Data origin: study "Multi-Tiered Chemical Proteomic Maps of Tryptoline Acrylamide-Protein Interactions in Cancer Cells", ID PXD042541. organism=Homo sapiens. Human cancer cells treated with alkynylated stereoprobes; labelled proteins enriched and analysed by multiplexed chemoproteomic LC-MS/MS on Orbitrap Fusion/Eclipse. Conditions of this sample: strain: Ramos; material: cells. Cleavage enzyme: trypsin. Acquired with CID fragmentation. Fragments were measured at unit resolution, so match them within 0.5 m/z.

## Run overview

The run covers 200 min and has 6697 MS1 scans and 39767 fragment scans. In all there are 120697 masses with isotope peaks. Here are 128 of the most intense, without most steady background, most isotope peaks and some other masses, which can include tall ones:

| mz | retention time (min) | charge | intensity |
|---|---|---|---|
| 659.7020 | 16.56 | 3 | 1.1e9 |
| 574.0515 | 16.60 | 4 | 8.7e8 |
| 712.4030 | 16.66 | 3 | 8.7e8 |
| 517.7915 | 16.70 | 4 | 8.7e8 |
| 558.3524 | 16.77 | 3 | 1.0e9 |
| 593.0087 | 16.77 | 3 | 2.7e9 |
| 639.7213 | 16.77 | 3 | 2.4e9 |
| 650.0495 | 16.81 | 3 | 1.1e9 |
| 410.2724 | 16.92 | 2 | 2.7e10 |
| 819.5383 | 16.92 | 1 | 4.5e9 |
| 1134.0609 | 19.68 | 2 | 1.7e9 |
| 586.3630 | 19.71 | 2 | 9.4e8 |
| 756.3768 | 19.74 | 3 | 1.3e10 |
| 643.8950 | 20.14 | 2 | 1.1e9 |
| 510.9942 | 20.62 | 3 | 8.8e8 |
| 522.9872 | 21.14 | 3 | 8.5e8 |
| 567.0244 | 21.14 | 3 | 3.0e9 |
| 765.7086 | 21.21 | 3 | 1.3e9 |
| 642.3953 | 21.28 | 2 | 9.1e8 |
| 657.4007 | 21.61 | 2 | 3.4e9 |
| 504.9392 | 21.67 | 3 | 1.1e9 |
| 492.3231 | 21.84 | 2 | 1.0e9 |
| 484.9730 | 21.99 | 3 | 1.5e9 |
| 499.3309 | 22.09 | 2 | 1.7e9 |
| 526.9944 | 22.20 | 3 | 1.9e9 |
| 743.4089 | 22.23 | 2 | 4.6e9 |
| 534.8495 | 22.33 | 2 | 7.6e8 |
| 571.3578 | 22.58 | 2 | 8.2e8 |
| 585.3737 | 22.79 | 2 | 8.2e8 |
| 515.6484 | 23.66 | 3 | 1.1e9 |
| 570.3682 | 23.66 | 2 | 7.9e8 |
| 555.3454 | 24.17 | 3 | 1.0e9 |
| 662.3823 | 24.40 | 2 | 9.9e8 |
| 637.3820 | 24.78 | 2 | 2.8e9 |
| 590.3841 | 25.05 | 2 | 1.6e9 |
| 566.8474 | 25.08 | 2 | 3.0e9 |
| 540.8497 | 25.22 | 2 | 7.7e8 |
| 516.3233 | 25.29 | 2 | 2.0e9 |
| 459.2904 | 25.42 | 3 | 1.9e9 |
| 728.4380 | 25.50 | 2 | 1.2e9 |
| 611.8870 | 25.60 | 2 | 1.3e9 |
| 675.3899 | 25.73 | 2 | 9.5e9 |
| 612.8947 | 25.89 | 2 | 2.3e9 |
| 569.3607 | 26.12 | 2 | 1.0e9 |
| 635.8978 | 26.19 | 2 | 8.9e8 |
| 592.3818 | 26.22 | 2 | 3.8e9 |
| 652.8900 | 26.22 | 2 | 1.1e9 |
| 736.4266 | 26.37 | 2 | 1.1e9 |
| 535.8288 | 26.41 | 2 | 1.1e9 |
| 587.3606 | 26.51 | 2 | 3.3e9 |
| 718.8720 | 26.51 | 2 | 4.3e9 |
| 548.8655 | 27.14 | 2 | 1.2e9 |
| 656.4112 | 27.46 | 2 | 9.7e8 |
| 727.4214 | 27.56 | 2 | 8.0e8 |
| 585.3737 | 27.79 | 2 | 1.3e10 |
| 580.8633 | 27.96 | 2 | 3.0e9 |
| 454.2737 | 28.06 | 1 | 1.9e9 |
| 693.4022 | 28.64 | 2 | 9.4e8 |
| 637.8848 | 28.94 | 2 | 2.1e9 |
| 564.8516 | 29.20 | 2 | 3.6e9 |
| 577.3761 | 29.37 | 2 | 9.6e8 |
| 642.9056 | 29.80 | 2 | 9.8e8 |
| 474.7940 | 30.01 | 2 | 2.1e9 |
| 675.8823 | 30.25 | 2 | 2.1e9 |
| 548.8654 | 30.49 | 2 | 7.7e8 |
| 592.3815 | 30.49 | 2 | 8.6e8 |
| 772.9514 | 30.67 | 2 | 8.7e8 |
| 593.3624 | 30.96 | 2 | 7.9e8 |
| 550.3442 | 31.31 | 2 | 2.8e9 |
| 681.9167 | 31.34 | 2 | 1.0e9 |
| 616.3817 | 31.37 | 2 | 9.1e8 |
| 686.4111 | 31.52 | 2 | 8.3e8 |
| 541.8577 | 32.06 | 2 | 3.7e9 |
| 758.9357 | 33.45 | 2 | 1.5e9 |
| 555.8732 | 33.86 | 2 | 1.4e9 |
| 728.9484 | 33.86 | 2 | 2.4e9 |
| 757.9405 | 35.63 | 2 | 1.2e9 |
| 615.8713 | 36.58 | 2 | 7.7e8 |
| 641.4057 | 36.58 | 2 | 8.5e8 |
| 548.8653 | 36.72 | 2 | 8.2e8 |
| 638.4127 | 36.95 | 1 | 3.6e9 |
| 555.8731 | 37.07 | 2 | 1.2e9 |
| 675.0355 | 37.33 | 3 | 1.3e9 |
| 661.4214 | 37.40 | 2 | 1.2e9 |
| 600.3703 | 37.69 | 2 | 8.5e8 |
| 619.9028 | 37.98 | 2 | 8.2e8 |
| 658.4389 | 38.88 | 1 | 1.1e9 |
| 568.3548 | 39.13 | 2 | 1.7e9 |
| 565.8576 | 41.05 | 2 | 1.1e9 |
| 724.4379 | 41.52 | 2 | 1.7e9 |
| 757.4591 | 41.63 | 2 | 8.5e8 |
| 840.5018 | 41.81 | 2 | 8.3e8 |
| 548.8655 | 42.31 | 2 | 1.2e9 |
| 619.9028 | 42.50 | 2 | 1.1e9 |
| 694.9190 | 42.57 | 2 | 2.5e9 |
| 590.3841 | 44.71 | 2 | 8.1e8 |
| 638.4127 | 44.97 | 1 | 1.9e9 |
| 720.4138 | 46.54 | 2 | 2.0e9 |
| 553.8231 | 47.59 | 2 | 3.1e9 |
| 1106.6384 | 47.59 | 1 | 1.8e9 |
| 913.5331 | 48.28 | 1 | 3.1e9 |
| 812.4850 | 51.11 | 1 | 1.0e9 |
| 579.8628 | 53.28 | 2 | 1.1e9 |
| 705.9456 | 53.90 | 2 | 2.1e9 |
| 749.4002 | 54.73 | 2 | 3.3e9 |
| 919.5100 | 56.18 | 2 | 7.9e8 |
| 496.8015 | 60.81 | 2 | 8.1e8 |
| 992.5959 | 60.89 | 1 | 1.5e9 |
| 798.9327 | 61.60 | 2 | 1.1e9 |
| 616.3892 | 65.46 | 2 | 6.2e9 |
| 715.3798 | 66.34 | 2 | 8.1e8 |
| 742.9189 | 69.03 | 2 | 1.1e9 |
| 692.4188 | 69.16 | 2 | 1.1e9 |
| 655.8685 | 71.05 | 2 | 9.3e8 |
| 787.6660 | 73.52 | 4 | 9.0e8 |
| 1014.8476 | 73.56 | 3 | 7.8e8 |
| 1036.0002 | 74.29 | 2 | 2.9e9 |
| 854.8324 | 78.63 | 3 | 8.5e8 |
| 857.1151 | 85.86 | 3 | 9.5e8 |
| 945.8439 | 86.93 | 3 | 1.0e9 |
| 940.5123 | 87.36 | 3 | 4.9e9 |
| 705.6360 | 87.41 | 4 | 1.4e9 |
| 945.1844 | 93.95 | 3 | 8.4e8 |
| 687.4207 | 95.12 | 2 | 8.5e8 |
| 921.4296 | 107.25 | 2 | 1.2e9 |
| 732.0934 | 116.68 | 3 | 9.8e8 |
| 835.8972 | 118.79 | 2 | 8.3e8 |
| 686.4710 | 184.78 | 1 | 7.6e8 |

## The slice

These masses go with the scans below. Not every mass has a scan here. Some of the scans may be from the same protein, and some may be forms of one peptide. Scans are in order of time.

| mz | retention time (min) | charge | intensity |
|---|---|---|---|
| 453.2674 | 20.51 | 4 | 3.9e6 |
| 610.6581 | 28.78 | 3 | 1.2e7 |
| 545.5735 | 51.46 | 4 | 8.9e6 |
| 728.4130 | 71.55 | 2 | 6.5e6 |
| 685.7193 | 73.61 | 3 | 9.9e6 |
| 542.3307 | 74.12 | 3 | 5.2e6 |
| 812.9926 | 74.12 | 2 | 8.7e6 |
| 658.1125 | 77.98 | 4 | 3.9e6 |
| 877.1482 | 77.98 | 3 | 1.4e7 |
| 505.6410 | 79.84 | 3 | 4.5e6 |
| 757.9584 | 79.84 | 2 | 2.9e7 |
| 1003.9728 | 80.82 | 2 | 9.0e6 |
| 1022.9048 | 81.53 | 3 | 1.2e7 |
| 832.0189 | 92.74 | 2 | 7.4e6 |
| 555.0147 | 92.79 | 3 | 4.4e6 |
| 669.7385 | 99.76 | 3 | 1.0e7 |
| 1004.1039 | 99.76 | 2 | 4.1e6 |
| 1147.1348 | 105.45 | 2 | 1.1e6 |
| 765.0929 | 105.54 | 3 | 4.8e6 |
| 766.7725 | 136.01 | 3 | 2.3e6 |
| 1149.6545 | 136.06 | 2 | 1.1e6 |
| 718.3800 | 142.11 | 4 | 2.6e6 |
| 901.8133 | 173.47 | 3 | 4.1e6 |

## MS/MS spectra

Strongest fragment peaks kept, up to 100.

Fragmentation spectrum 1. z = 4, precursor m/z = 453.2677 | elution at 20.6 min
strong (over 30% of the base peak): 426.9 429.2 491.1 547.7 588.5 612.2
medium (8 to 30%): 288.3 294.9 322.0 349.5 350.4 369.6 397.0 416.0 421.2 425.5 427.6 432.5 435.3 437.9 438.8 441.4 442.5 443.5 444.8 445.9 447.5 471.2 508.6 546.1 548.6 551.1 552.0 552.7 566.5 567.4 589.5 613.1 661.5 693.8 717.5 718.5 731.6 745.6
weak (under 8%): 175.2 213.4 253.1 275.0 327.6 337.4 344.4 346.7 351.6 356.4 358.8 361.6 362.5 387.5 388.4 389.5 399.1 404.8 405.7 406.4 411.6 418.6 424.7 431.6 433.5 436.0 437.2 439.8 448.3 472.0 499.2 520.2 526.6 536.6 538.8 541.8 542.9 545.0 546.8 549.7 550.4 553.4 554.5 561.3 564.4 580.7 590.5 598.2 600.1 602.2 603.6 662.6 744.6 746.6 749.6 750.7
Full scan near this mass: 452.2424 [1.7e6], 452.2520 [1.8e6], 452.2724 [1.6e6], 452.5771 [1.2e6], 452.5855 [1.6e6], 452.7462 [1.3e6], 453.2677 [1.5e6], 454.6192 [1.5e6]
Best hit: (+304.21)-K(+304.21)DQLEYHIR (prob. 0.99)
From: Zinc finger and BTB domain-containing protein 34 (ZBTB34, Q8NCN2) (or a close relative)
Ions assigned:
y1	175.2
y2	288.3
y3	425.5
y4	588.5
y4^2	294.9
y5	717.5
y6^2	416.0
b1^2	369.6
b2^2	426.9
b3^2	491.1
b4^2	547.7
b5^2	612.2
b6^2	693.8
y4 isotope	589.5
y5 isotope	718.5

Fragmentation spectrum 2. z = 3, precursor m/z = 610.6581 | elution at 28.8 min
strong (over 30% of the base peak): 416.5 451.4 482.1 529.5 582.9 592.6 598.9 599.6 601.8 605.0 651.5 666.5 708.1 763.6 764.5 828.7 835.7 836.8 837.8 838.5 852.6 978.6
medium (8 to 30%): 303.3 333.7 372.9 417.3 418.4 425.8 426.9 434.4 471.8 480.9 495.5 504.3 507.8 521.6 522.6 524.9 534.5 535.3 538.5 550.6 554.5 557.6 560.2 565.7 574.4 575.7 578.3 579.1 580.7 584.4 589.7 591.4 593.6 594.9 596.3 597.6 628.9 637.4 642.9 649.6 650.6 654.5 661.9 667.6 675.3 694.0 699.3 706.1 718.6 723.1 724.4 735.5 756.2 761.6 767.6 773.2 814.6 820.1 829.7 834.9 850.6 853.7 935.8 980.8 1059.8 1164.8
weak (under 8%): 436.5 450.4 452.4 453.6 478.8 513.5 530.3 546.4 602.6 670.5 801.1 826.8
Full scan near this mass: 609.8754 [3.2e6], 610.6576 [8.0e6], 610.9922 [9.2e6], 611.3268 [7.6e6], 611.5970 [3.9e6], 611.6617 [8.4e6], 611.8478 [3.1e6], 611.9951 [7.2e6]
Best hit: (+304.21)-ESAGNSQWHLLQR (prob. 0.99)
From: ADP-ribosylation factor-binding protein GGA3 (GGA3, Q9NZ52)
Ions assigned:
y2	303.3
y3	416.5
y4	529.5
y5	666.5
y6	852.6
y6^2	426.9
y8^2	534.5
y9^2	591.4
b1	434.4
b3	592.6
b5	763.6
b6	850.6
b6^2	425.8
b7	978.6
b8^2	582.9
b9^2	651.5
b10^2	708.1
b11^2	764.5
b12^2	828.7
y12^2 or b10-H2O^2	699.3
b8 or y9-NH3	1164.8
precursor-H2O^3	605.0
y3 isotope	417.3
y4 isotope	530.3
b3 isotope	593.6
y5 isotope	667.6
y6 isotope	853.7

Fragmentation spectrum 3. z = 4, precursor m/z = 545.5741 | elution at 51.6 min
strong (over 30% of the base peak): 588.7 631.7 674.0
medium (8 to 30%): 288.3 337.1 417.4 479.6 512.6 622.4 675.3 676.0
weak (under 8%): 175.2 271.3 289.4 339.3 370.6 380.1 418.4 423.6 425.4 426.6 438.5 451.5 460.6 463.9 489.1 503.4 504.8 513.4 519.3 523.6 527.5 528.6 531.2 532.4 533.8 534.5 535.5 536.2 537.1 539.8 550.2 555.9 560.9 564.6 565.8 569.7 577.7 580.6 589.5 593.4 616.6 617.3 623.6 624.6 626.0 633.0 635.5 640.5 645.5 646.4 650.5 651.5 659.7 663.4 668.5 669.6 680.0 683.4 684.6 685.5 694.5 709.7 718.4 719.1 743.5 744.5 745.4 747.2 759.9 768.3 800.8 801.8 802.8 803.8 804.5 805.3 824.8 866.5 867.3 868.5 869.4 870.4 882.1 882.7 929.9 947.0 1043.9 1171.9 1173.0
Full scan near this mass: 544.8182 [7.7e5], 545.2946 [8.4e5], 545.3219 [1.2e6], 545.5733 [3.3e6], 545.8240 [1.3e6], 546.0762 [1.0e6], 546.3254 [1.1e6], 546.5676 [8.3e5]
Best hit: (+304.21)-RK(+304.21)DEIQGVIDEIR (prob. 0.98)
From: DNA mismatch repair protein Msh3 (MSH3, P20585)
Ions assigned:
y1	175.2
y2	288.3
y3	417.4
y4	532.4
y5	645.5
y7	801.8
y10	1171.9
b7^3	479.6
b8^2	768.3
b8^3	512.6
b10^2	882.1
b10^3	588.7
b11^3	631.7
y3 isotope	418.4
y5 isotope	646.4
y10 isotope	1173.0

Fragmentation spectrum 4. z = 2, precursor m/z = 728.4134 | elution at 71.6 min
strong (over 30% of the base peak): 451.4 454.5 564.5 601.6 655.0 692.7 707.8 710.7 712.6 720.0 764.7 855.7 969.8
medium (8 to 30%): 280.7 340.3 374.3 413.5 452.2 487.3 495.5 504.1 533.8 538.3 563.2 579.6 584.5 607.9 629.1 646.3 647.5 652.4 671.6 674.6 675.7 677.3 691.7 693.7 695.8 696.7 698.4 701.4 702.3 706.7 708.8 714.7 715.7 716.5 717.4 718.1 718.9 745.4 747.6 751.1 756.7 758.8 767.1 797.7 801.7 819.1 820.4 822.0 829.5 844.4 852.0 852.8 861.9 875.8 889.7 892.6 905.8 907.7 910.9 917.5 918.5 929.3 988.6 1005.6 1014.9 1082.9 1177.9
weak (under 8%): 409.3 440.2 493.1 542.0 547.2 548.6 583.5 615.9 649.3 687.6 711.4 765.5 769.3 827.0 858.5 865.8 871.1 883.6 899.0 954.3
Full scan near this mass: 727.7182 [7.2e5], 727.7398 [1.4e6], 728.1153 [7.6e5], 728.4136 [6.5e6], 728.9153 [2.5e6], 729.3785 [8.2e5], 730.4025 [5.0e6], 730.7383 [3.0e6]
Best hit: FPELNYQLK(+304.21) (prob. 0.99)
From: Signal transducer and activator of transcription 3 (STAT3, P40763)
Ions assigned:
y1	451.4
y2	564.5
y3	692.7
y4	855.7
y5	969.8
y6	1082.9
y6^2	542.0
y8^2	655.0
b3	374.3
b4	487.3
b5	601.6
b6	764.7
b7	892.6
b8	1005.6
y3-H2O	674.6
b5-H2O	583.5
b5-NH3	584.5
b6-NH3	747.6
b8-NH3	988.6
y3 isotope	693.7

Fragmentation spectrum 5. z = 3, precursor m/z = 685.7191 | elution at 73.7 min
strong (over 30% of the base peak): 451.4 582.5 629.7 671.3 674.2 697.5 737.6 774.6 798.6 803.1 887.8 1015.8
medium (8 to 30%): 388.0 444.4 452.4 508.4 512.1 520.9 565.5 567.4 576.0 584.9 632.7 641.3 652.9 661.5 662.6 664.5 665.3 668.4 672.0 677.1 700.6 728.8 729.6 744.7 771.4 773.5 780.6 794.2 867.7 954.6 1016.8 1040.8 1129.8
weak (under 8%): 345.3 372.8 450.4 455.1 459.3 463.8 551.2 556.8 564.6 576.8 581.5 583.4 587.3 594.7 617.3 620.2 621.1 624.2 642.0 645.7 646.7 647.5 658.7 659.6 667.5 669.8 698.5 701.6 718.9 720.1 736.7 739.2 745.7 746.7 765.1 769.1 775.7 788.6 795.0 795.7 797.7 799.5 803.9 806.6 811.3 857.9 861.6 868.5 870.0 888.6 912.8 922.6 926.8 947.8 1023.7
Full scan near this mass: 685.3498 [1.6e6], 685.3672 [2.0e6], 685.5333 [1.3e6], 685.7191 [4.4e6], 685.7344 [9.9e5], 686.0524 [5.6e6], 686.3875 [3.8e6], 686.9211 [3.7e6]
Best hit: (+304.21)-NLEILQNQTDMK(+304.21) (prob. 0.99)
From: DNA mismatch repair protein Msh3 (MSH3, P20585)
Ions assigned:
y1	451.4
y2	582.5
y3	697.5
y4	798.6
y6^2	520.9
y7^2	584.9
b3	661.5
b4	774.6
b5	887.8
b6	1015.8
b6^2	508.4
b7	1129.8
b8^2	629.7
b10^2	737.6
b11^2	803.1
y4-H2O	780.6
y7-H2O^2	576.0
b11-H2O^2	794.2
b7^2 or y2-NH3	565.5
y1 isotope	452.4
y2 isotope	583.4
y3 isotope	698.5
b4 isotope	775.7
y4 isotope	799.5
b5 isotope	888.6
b6 isotope	1016.8

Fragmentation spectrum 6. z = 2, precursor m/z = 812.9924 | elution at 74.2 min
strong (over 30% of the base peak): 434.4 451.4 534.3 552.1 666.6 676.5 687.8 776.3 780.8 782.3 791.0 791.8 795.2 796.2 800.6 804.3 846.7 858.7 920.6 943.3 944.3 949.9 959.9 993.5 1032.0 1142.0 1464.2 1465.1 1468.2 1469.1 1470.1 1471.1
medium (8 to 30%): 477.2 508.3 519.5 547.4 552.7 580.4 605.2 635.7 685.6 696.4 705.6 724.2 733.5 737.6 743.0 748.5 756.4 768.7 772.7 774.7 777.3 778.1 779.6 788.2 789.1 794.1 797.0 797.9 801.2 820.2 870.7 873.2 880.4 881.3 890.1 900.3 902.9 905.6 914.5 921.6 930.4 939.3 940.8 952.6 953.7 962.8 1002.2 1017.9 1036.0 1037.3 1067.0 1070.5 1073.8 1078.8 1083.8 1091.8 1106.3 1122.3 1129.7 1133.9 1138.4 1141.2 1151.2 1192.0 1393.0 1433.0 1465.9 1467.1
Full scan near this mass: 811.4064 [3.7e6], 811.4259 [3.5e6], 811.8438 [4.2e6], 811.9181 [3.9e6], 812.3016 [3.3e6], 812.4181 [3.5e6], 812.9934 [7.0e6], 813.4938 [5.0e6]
Best hit: (+304.21)-ELEGLINTK(+304.21) (prob. 0.99)
From: DNA mismatch repair protein Msh3 (MSH3, P20585)
Ions assigned:
y1	451.4
y3	666.6
y4	779.6
y6	949.9
y7	1078.8
y8	1192.0
b1	434.4
b2	547.4
b3	676.5
b4	733.5
b5	846.7
b6	959.9
b7	1073.8
a2	519.5
precursor-H2O^2	804.3

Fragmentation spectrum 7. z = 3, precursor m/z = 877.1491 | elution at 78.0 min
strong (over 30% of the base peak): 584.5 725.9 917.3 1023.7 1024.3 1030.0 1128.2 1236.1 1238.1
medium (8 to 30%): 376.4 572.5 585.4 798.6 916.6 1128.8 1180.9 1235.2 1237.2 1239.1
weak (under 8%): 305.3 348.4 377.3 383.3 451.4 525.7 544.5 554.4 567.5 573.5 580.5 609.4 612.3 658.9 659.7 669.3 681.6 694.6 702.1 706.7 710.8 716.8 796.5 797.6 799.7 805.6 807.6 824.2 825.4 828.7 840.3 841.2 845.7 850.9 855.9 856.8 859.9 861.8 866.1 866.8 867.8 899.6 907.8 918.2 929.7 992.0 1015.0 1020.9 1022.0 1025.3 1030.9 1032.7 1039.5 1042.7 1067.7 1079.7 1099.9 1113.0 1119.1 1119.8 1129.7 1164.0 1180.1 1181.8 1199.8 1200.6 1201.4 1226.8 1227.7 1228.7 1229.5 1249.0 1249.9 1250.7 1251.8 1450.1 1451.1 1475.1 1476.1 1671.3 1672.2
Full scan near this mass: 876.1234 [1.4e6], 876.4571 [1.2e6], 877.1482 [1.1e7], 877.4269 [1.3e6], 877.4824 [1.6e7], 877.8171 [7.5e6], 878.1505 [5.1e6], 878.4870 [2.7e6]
Best hit: (+304.21)-APVPEPGLDLSLSPRPDSPQPR (prob. 0.99)
From: Protein phosphatase 1 regulatory subunit 35 (PPP1R35, Q8TAP8)
Ions assigned:
y5	584.5
y7	796.5
y13	1450.1
y13^2	725.9
y17^2	916.6
b1	376.4
b3	572.5
b5	798.6
b9	1180.9
b17^2	1023.7
y9-NH3	1032.7
a1	348.4
a3	544.5
b1 isotope	377.3
b3 isotope	573.5
y5 isotope	585.4
y7 isotope	797.6
b5 isotope	799.7
b9 isotope	1181.8
y13 isotope	1451.1

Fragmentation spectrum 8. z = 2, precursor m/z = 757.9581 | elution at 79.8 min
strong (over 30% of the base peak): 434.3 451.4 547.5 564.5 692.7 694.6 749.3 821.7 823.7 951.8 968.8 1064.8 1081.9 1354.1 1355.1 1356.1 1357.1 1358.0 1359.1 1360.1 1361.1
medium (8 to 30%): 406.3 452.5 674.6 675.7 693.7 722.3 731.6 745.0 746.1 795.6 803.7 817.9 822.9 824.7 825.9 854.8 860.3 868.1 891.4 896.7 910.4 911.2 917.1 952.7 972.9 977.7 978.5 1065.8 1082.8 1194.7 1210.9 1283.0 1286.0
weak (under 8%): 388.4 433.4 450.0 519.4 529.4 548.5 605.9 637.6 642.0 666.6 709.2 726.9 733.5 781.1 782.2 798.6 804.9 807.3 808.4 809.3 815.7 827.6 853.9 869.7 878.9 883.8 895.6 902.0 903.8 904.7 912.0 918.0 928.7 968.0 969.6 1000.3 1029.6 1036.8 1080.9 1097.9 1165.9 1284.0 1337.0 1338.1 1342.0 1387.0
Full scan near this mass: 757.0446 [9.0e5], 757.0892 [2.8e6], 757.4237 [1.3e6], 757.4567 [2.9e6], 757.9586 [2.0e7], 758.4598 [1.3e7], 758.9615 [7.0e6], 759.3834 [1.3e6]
Best hit: (+304.21)-ELFEQLK(+304.21) (prob. 0.99)
From: GON-4-like protein (GON4L, Q3T8J9) (or a close relative)
Ions assigned:
y1	451.4
y2	564.5
y3	692.7
y4	821.7
y5	968.8
y6	1081.9
b1	434.3
b2	547.5
b3	694.6
b4	823.7
b5	951.8
b6	1064.8
y1-H2O	433.4
y3-H2O	674.6
y4-H2O	803.7
a1	406.3
a2	519.4
a3	666.6
a4	795.6
precursor-H2O^2	749.3
y1 isotope	452.5
b2 isotope	548.5
y3 isotope	693.7
b4 isotope	824.7
b5 isotope	952.7
y5 isotope	969.6
b6 isotope	1065.8
y6 isotope	1082.8

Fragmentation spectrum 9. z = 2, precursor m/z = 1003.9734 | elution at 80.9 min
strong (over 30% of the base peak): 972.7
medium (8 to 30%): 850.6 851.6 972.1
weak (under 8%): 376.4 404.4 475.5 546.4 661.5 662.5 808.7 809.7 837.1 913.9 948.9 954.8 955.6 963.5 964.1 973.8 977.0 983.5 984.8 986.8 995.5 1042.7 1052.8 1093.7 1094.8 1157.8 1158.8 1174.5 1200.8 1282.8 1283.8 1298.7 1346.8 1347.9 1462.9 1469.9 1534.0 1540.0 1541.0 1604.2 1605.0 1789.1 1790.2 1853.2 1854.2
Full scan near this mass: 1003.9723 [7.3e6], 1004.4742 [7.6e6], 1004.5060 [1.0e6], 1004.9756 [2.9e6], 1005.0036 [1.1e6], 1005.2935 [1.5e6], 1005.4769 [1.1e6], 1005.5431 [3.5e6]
Best hit: (+304.21)-VAADM(+15.99)FSDGNFNWGR (prob. 0.90)
From: Apoptosis regulator BAX (BAX, Q07812)
Ions assigned:
y7	850.6
y11	1346.8
b1	404.4
b3	546.4
b7	1042.7
b8	1157.8
b8 isotope	1158.8

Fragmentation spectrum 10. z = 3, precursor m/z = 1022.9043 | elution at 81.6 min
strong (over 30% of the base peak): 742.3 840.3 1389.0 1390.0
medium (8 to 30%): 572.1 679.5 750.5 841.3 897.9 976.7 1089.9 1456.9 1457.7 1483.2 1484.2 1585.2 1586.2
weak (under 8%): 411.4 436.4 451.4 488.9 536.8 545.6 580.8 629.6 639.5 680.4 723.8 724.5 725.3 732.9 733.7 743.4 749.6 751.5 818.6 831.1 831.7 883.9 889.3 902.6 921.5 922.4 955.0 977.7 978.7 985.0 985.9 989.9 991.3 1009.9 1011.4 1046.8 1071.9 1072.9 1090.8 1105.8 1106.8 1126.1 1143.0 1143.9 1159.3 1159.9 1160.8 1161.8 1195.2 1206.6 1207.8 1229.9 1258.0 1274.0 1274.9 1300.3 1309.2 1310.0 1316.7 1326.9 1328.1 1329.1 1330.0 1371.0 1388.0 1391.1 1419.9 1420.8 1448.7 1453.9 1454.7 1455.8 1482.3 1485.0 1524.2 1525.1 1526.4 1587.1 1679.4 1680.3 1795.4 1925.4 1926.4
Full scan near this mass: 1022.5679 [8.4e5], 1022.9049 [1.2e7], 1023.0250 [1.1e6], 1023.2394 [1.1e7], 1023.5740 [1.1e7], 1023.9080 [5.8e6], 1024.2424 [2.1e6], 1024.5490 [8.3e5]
Best hit: (+304.21)-MGGEAPELALDPVPQDASTK(+304.21)K(+304.21) (prob. 0.99)
From: Apoptosis regulator BAX (BAX, Q07812)
Ions assigned:
y1	451.4
y3	985.0
y5^2	572.1
y6	1258.0
y8	1483.2
y8^2	742.3
y10	1679.4
y11^2	897.9
y17^2	1195.2
y20^2	1316.7
b4	679.5
b5	750.5
b7	976.7
b8	1089.9
b9	1160.8
b10	1274.0
b11	1389.0
b13	1585.2
b20^2	1309.2
b4 isotope	680.4
b5 isotope	751.5
b7 isotope	977.7
y3 isotope	985.9
b8 isotope	1090.8
b9 isotope	1161.8
b10 isotope	1274.9
b11 isotope	1390.0
y8 isotope	1484.2
b13 isotope	1586.2
y10 isotope	1680.3

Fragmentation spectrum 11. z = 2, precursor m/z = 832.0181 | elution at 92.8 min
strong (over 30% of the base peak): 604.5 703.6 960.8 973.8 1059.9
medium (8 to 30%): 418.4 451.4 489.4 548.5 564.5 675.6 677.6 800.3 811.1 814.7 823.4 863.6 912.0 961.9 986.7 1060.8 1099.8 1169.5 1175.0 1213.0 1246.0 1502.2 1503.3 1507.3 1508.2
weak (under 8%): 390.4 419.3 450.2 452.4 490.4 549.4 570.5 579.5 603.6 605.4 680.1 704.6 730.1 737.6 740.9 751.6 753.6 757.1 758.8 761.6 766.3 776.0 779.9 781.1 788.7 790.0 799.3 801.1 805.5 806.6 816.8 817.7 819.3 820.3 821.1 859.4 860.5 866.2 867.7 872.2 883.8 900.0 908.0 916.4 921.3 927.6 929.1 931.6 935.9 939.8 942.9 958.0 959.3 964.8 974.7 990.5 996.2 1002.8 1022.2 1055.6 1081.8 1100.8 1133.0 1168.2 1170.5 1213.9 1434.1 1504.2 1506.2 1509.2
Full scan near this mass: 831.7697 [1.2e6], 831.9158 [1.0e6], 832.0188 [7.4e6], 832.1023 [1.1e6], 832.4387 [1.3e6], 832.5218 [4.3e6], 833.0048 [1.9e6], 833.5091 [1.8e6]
Best hit: (+304.21)-LADVPGEILK(+304.21) (prob. 0.99)
From: DNA mismatch repair protein Msh3 (MSH3, P20585)
Ions assigned:
y1	451.4
y2	564.5
y3	677.6
y5	863.6
y6	960.8
y7	1059.9
y8	1175.0
y9	1246.0
b1	418.4
b2	489.4
b3	604.5
b4	703.6
b7	986.7
b8	1099.8
b9	1213.0
y4-H2O	788.7
b8-H2O	1081.8
a1	390.4
a4	675.6
precursor-H2O^2	823.4
b1 isotope	419.3
y1 isotope	452.4
b2 isotope	490.4
b3 isotope	605.4
b4 isotope	704.6
y6 isotope	961.9
y7 isotope	1060.8
b8 isotope	1100.8
b9 isotope	1213.9

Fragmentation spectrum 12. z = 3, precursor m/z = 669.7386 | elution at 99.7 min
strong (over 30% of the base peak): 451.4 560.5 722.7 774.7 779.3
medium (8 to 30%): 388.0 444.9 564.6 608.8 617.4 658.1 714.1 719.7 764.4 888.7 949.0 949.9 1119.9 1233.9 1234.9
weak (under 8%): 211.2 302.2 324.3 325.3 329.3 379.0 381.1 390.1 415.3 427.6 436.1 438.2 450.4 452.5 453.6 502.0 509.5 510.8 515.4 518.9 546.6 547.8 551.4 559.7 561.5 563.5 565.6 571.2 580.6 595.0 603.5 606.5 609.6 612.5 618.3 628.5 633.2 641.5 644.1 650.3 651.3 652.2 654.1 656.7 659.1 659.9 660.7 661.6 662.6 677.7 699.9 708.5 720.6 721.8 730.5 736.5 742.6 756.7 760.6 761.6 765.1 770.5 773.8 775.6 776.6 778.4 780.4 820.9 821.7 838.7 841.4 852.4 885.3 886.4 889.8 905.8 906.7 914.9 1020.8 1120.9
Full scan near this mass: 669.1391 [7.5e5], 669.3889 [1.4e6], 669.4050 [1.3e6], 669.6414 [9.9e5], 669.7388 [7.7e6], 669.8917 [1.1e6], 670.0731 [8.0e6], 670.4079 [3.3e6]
Best hit: (+304.21)-STLIGEDVNPLIK(+304.21) (prob. 0.99)
From: DNA mismatch repair protein Msh3 (MSH3, P20585)
Ions assigned:
y1	451.4
y2	564.6
y3	677.7
y4	774.7
y4^2	388.0
y5	888.7
b3	606.5
b4	719.7
b6	905.8
b7	1020.8
b8	1119.9
b8^2	560.5
b9	1233.9
b9^2	617.4
b11^2	722.7
b12^2	779.3
y2-H2O	546.6
y4-H2O	756.7
b9-H2O^2	608.8
y1 isotope	452.5
y2 isotope	565.6
b4 isotope	720.6
y4 isotope	775.6
y5 isotope	889.8
b6 isotope	906.7
b8 isotope	1120.9
b9 isotope	1234.9

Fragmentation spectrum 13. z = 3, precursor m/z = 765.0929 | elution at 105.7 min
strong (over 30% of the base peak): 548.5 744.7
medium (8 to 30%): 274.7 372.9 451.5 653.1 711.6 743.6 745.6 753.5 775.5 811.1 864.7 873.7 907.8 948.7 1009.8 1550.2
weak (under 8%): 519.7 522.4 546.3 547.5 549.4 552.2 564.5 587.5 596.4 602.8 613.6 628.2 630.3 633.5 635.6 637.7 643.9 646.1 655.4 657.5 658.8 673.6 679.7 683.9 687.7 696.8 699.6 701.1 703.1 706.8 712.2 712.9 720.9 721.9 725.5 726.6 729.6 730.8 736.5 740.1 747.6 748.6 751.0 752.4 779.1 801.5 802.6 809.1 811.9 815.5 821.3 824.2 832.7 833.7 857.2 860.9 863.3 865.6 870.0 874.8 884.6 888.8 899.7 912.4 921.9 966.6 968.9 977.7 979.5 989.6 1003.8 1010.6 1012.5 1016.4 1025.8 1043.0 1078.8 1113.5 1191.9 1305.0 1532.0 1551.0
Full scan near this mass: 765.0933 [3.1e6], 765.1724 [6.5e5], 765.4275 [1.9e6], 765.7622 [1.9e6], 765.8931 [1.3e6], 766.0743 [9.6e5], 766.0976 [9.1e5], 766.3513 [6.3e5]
Best hit: TSFPLSESQTLLSSAPVPK(+304.21) (prob. 0.99)
From: GON-4-like protein (GON4L, Q3T8J9) (or a close relative)
Ions assigned:
y1	451.5
y2	548.5
y2^2	274.7
y4	744.7
y4^2	372.9
y7	989.6
y12	1532.0
b5	546.3
b6	633.5
b9	977.7
b12^2	653.1
b15	1550.2
b15^2	775.5
b17^2	873.7
b17-H2O^2	864.7
y2 isotope	549.4
y4 isotope	745.6
b15 isotope	1551.0

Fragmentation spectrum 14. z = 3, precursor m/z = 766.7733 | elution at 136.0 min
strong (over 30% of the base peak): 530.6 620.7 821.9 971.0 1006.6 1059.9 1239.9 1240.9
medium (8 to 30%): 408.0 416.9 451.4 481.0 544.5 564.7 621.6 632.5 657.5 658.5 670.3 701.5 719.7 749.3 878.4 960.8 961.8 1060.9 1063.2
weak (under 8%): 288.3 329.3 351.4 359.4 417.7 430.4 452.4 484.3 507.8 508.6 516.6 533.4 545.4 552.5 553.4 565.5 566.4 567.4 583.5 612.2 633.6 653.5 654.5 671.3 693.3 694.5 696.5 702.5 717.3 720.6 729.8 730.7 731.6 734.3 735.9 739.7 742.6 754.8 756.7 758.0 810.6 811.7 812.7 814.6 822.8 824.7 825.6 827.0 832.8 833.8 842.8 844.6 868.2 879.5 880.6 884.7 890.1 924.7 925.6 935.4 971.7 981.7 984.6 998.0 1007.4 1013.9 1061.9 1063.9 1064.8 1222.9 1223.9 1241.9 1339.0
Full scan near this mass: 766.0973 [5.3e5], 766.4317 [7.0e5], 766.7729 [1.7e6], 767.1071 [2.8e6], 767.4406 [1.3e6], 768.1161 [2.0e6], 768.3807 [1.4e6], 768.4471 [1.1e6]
Best hit: (+304.21)-DLVSLQVPEEQVLNAALR (prob. 0.99)
From: Protein phosphatase 1 regulatory subunit 35 (PPP1R35, Q8TAP8)
Ions assigned:
y2	288.3
y3	359.4
y4	430.4
y5	544.5
y6	657.5
y7	756.7
y8	884.7
y9	1013.9
y11	1239.9
y11^2	620.7
y12	1339.0
y12^2	670.3
b2	533.4
b3	632.5
b4	719.7
b5	832.8
b5^2	416.9
b6	960.8
b6^2	481.0
b7	1059.9
b7^2	530.6
b12^2	821.9
b13^2	878.4
b15^2	971.0
b4-H2O	701.5
y5 isotope	545.4
b3 isotope	633.6
b4-H2O isotope	702.5
b4 isotope	720.6
b5 isotope	833.8
b6 isotope	961.8
b7 isotope	1060.9
y11 isotope	1240.9

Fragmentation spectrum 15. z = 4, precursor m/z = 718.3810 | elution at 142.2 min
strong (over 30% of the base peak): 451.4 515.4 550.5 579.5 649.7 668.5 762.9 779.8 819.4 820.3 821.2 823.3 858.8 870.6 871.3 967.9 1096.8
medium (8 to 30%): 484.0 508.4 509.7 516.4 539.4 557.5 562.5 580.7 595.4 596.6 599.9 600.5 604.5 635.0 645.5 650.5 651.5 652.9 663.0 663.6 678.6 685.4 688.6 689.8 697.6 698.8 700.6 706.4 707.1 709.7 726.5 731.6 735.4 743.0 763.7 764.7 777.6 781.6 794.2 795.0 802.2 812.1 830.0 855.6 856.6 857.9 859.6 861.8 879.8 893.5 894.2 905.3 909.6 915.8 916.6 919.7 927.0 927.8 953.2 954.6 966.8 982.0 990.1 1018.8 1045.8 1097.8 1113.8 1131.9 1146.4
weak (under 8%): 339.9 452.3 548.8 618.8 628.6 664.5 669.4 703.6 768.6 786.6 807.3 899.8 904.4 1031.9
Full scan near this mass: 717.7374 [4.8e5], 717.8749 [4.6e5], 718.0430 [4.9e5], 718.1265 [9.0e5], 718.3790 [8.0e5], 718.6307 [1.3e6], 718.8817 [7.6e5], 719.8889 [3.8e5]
Best hit: (+304.21)-LDAVSEVLHSESSVFGQIENHLR (prob. 0.99)
From: DNA mismatch repair protein Msh3 (MSH3, P20585)
Ions assigned:
y4	539.4
y5	668.5
y6	781.6
y7	909.6
y14^2	802.2
y15^2	870.6
y16^2	927.0
b3	604.5
b4	703.6
b6	919.7
b9^2	635.0
b10^2	678.6
b11^2	743.0
b12^2	786.6
b13^2	830.0
b14^2	879.8
b15^2	953.2
b17^2	1045.8
b22^3	899.8
b2-H2O	515.4
b2-H2O isotope	516.4
y5 isotope	669.4

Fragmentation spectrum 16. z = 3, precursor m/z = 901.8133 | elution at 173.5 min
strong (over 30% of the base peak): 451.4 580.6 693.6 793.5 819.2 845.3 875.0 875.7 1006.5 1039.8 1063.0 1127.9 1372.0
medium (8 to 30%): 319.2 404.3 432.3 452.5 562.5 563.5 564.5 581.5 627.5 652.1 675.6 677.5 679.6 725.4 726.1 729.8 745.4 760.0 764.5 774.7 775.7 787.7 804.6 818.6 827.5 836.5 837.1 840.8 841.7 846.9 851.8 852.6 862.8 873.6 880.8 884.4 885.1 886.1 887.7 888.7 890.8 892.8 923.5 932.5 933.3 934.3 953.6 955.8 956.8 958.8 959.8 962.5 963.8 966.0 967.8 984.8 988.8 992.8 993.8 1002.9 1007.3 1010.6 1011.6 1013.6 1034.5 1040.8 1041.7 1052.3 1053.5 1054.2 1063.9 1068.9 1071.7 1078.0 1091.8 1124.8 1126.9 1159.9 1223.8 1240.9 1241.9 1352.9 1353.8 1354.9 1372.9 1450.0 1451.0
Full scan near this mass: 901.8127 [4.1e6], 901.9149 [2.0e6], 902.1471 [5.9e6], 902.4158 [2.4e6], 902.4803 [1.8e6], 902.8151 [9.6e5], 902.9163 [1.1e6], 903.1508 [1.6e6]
Best hit: (+304.21)-EQLVLDC(+57.02)SAEWLDFLEK(+304.21) (prob. 0.99)
From: DNA mismatch repair protein Msh3 (MSH3, P20585)
Ions assigned:
y1	451.4
y2	580.6
y3	693.6
y5	955.8
y11^2	851.8
y15^2	1071.7
b2	562.5
b3	675.6
b4	774.7
b5	887.7
b11^2	818.6
b12^2	875.0
b15^2	1063.0
y2-NH3	563.5
y1 isotope	452.5
y2 isotope	581.5
b4 isotope	775.7
b5 isotope	888.7
y5 isotope	956.8

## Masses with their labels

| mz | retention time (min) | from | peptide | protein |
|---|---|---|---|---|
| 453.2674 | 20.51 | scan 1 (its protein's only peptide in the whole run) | (+304.21)-K(+304.21)DQLEYHIR | ZBTB34 (or a close relative) (rests on one peptide) |
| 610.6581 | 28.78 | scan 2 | (+304.21)-ESAGNSQWHLLQR | GGA3 |
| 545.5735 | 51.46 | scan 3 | (+304.21)-RK(+304.21)DEIQGVIDEIR | MSH3 |
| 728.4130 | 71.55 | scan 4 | FPELNYQLK(+304.21) | STAT3 |
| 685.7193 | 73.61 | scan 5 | (+304.21)-NLEILQNQTDMK(+304.21) | MSH3 |
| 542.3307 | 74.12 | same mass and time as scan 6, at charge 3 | (+304.21)-ELEGLINTK(+304.21) | MSH3 |
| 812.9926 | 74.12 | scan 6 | (+304.21)-ELEGLINTK(+304.21) | MSH3 |
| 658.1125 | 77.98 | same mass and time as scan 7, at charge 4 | (+304.21)-APVPEPGLDLSLSPRPDSPQPR | PPP1R35 |
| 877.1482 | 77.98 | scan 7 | (+304.21)-APVPEPGLDLSLSPRPDSPQPR | PPP1R35 |
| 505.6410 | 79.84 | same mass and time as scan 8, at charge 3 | (+304.21)-ELFEQLK(+304.21) | GON4L (or a close relative) |
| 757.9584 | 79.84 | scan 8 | (+304.21)-ELFEQLK(+304.21) | GON4L (or a close relative) |
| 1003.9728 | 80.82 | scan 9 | (+304.21)-VAADM(+15.99)FSDGNFNWGR | BAX |
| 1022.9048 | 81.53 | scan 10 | (+304.21)-MGGEAPELALDPVPQDASTK(+304.21)K(+304.21) | BAX |
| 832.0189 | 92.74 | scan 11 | (+304.21)-LADVPGEILK(+304.21) | MSH3 |
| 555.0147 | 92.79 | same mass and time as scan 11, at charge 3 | (+304.21)-LADVPGEILK(+304.21) | MSH3 |
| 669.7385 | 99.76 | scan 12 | (+304.21)-STLIGEDVNPLIK(+304.21) | MSH3 |
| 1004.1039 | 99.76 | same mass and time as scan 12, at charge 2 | (+304.21)-STLIGEDVNPLIK(+304.21) | MSH3 |
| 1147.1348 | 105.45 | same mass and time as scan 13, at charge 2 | TSFPLSESQTLLSSAPVPK(+304.21) | GON4L (or a close relative) |
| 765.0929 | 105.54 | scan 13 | TSFPLSESQTLLSSAPVPK(+304.21) | GON4L (or a close relative) |
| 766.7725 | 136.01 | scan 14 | (+304.21)-DLVSLQVPEEQVLNAALR | PPP1R35 |
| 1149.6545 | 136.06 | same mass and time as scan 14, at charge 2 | (+304.21)-DLVSLQVPEEQVLNAALR | PPP1R35 |
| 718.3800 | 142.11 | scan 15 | (+304.21)-LDAVSEVLHSESSVFGQIENHLR | MSH3 |
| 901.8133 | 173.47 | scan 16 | (+304.21)-EQLVLDC(+57.02)SAEWLDFLEK(+304.21) | MSH3 |

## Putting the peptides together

- Scans 3, 5, 6, 11, 12, 15 and 16: 7 peptides of DNA mismatch repair protein Msh3 (MSH3, P20585). These scans cover residues 337-349, 544-555, 594-616, 715-727, 797-813, 1075-1084 and 1092-1100 of its 1137 residues.
- Scans 7 and 14: 2 peptides of Protein phosphatase 1 regulatory subunit 35 (PPP1R35, Q8TAP8). These scans cover residues 35-56 and 163-180 of its 253 residues.
- Scans 8 and 13: 2 peptides of GON-4-like protein (GON4L, Q3T8J9). These scans cover residues 649-655 and 1081-1099 of its 2241 residues. Each could also come from a close relative.
- Scans 9 and 10: 2 peptides of Apoptosis regulator BAX (BAX, Q07812). These scans cover residues 38-58 and 95-109 of its 192 residues.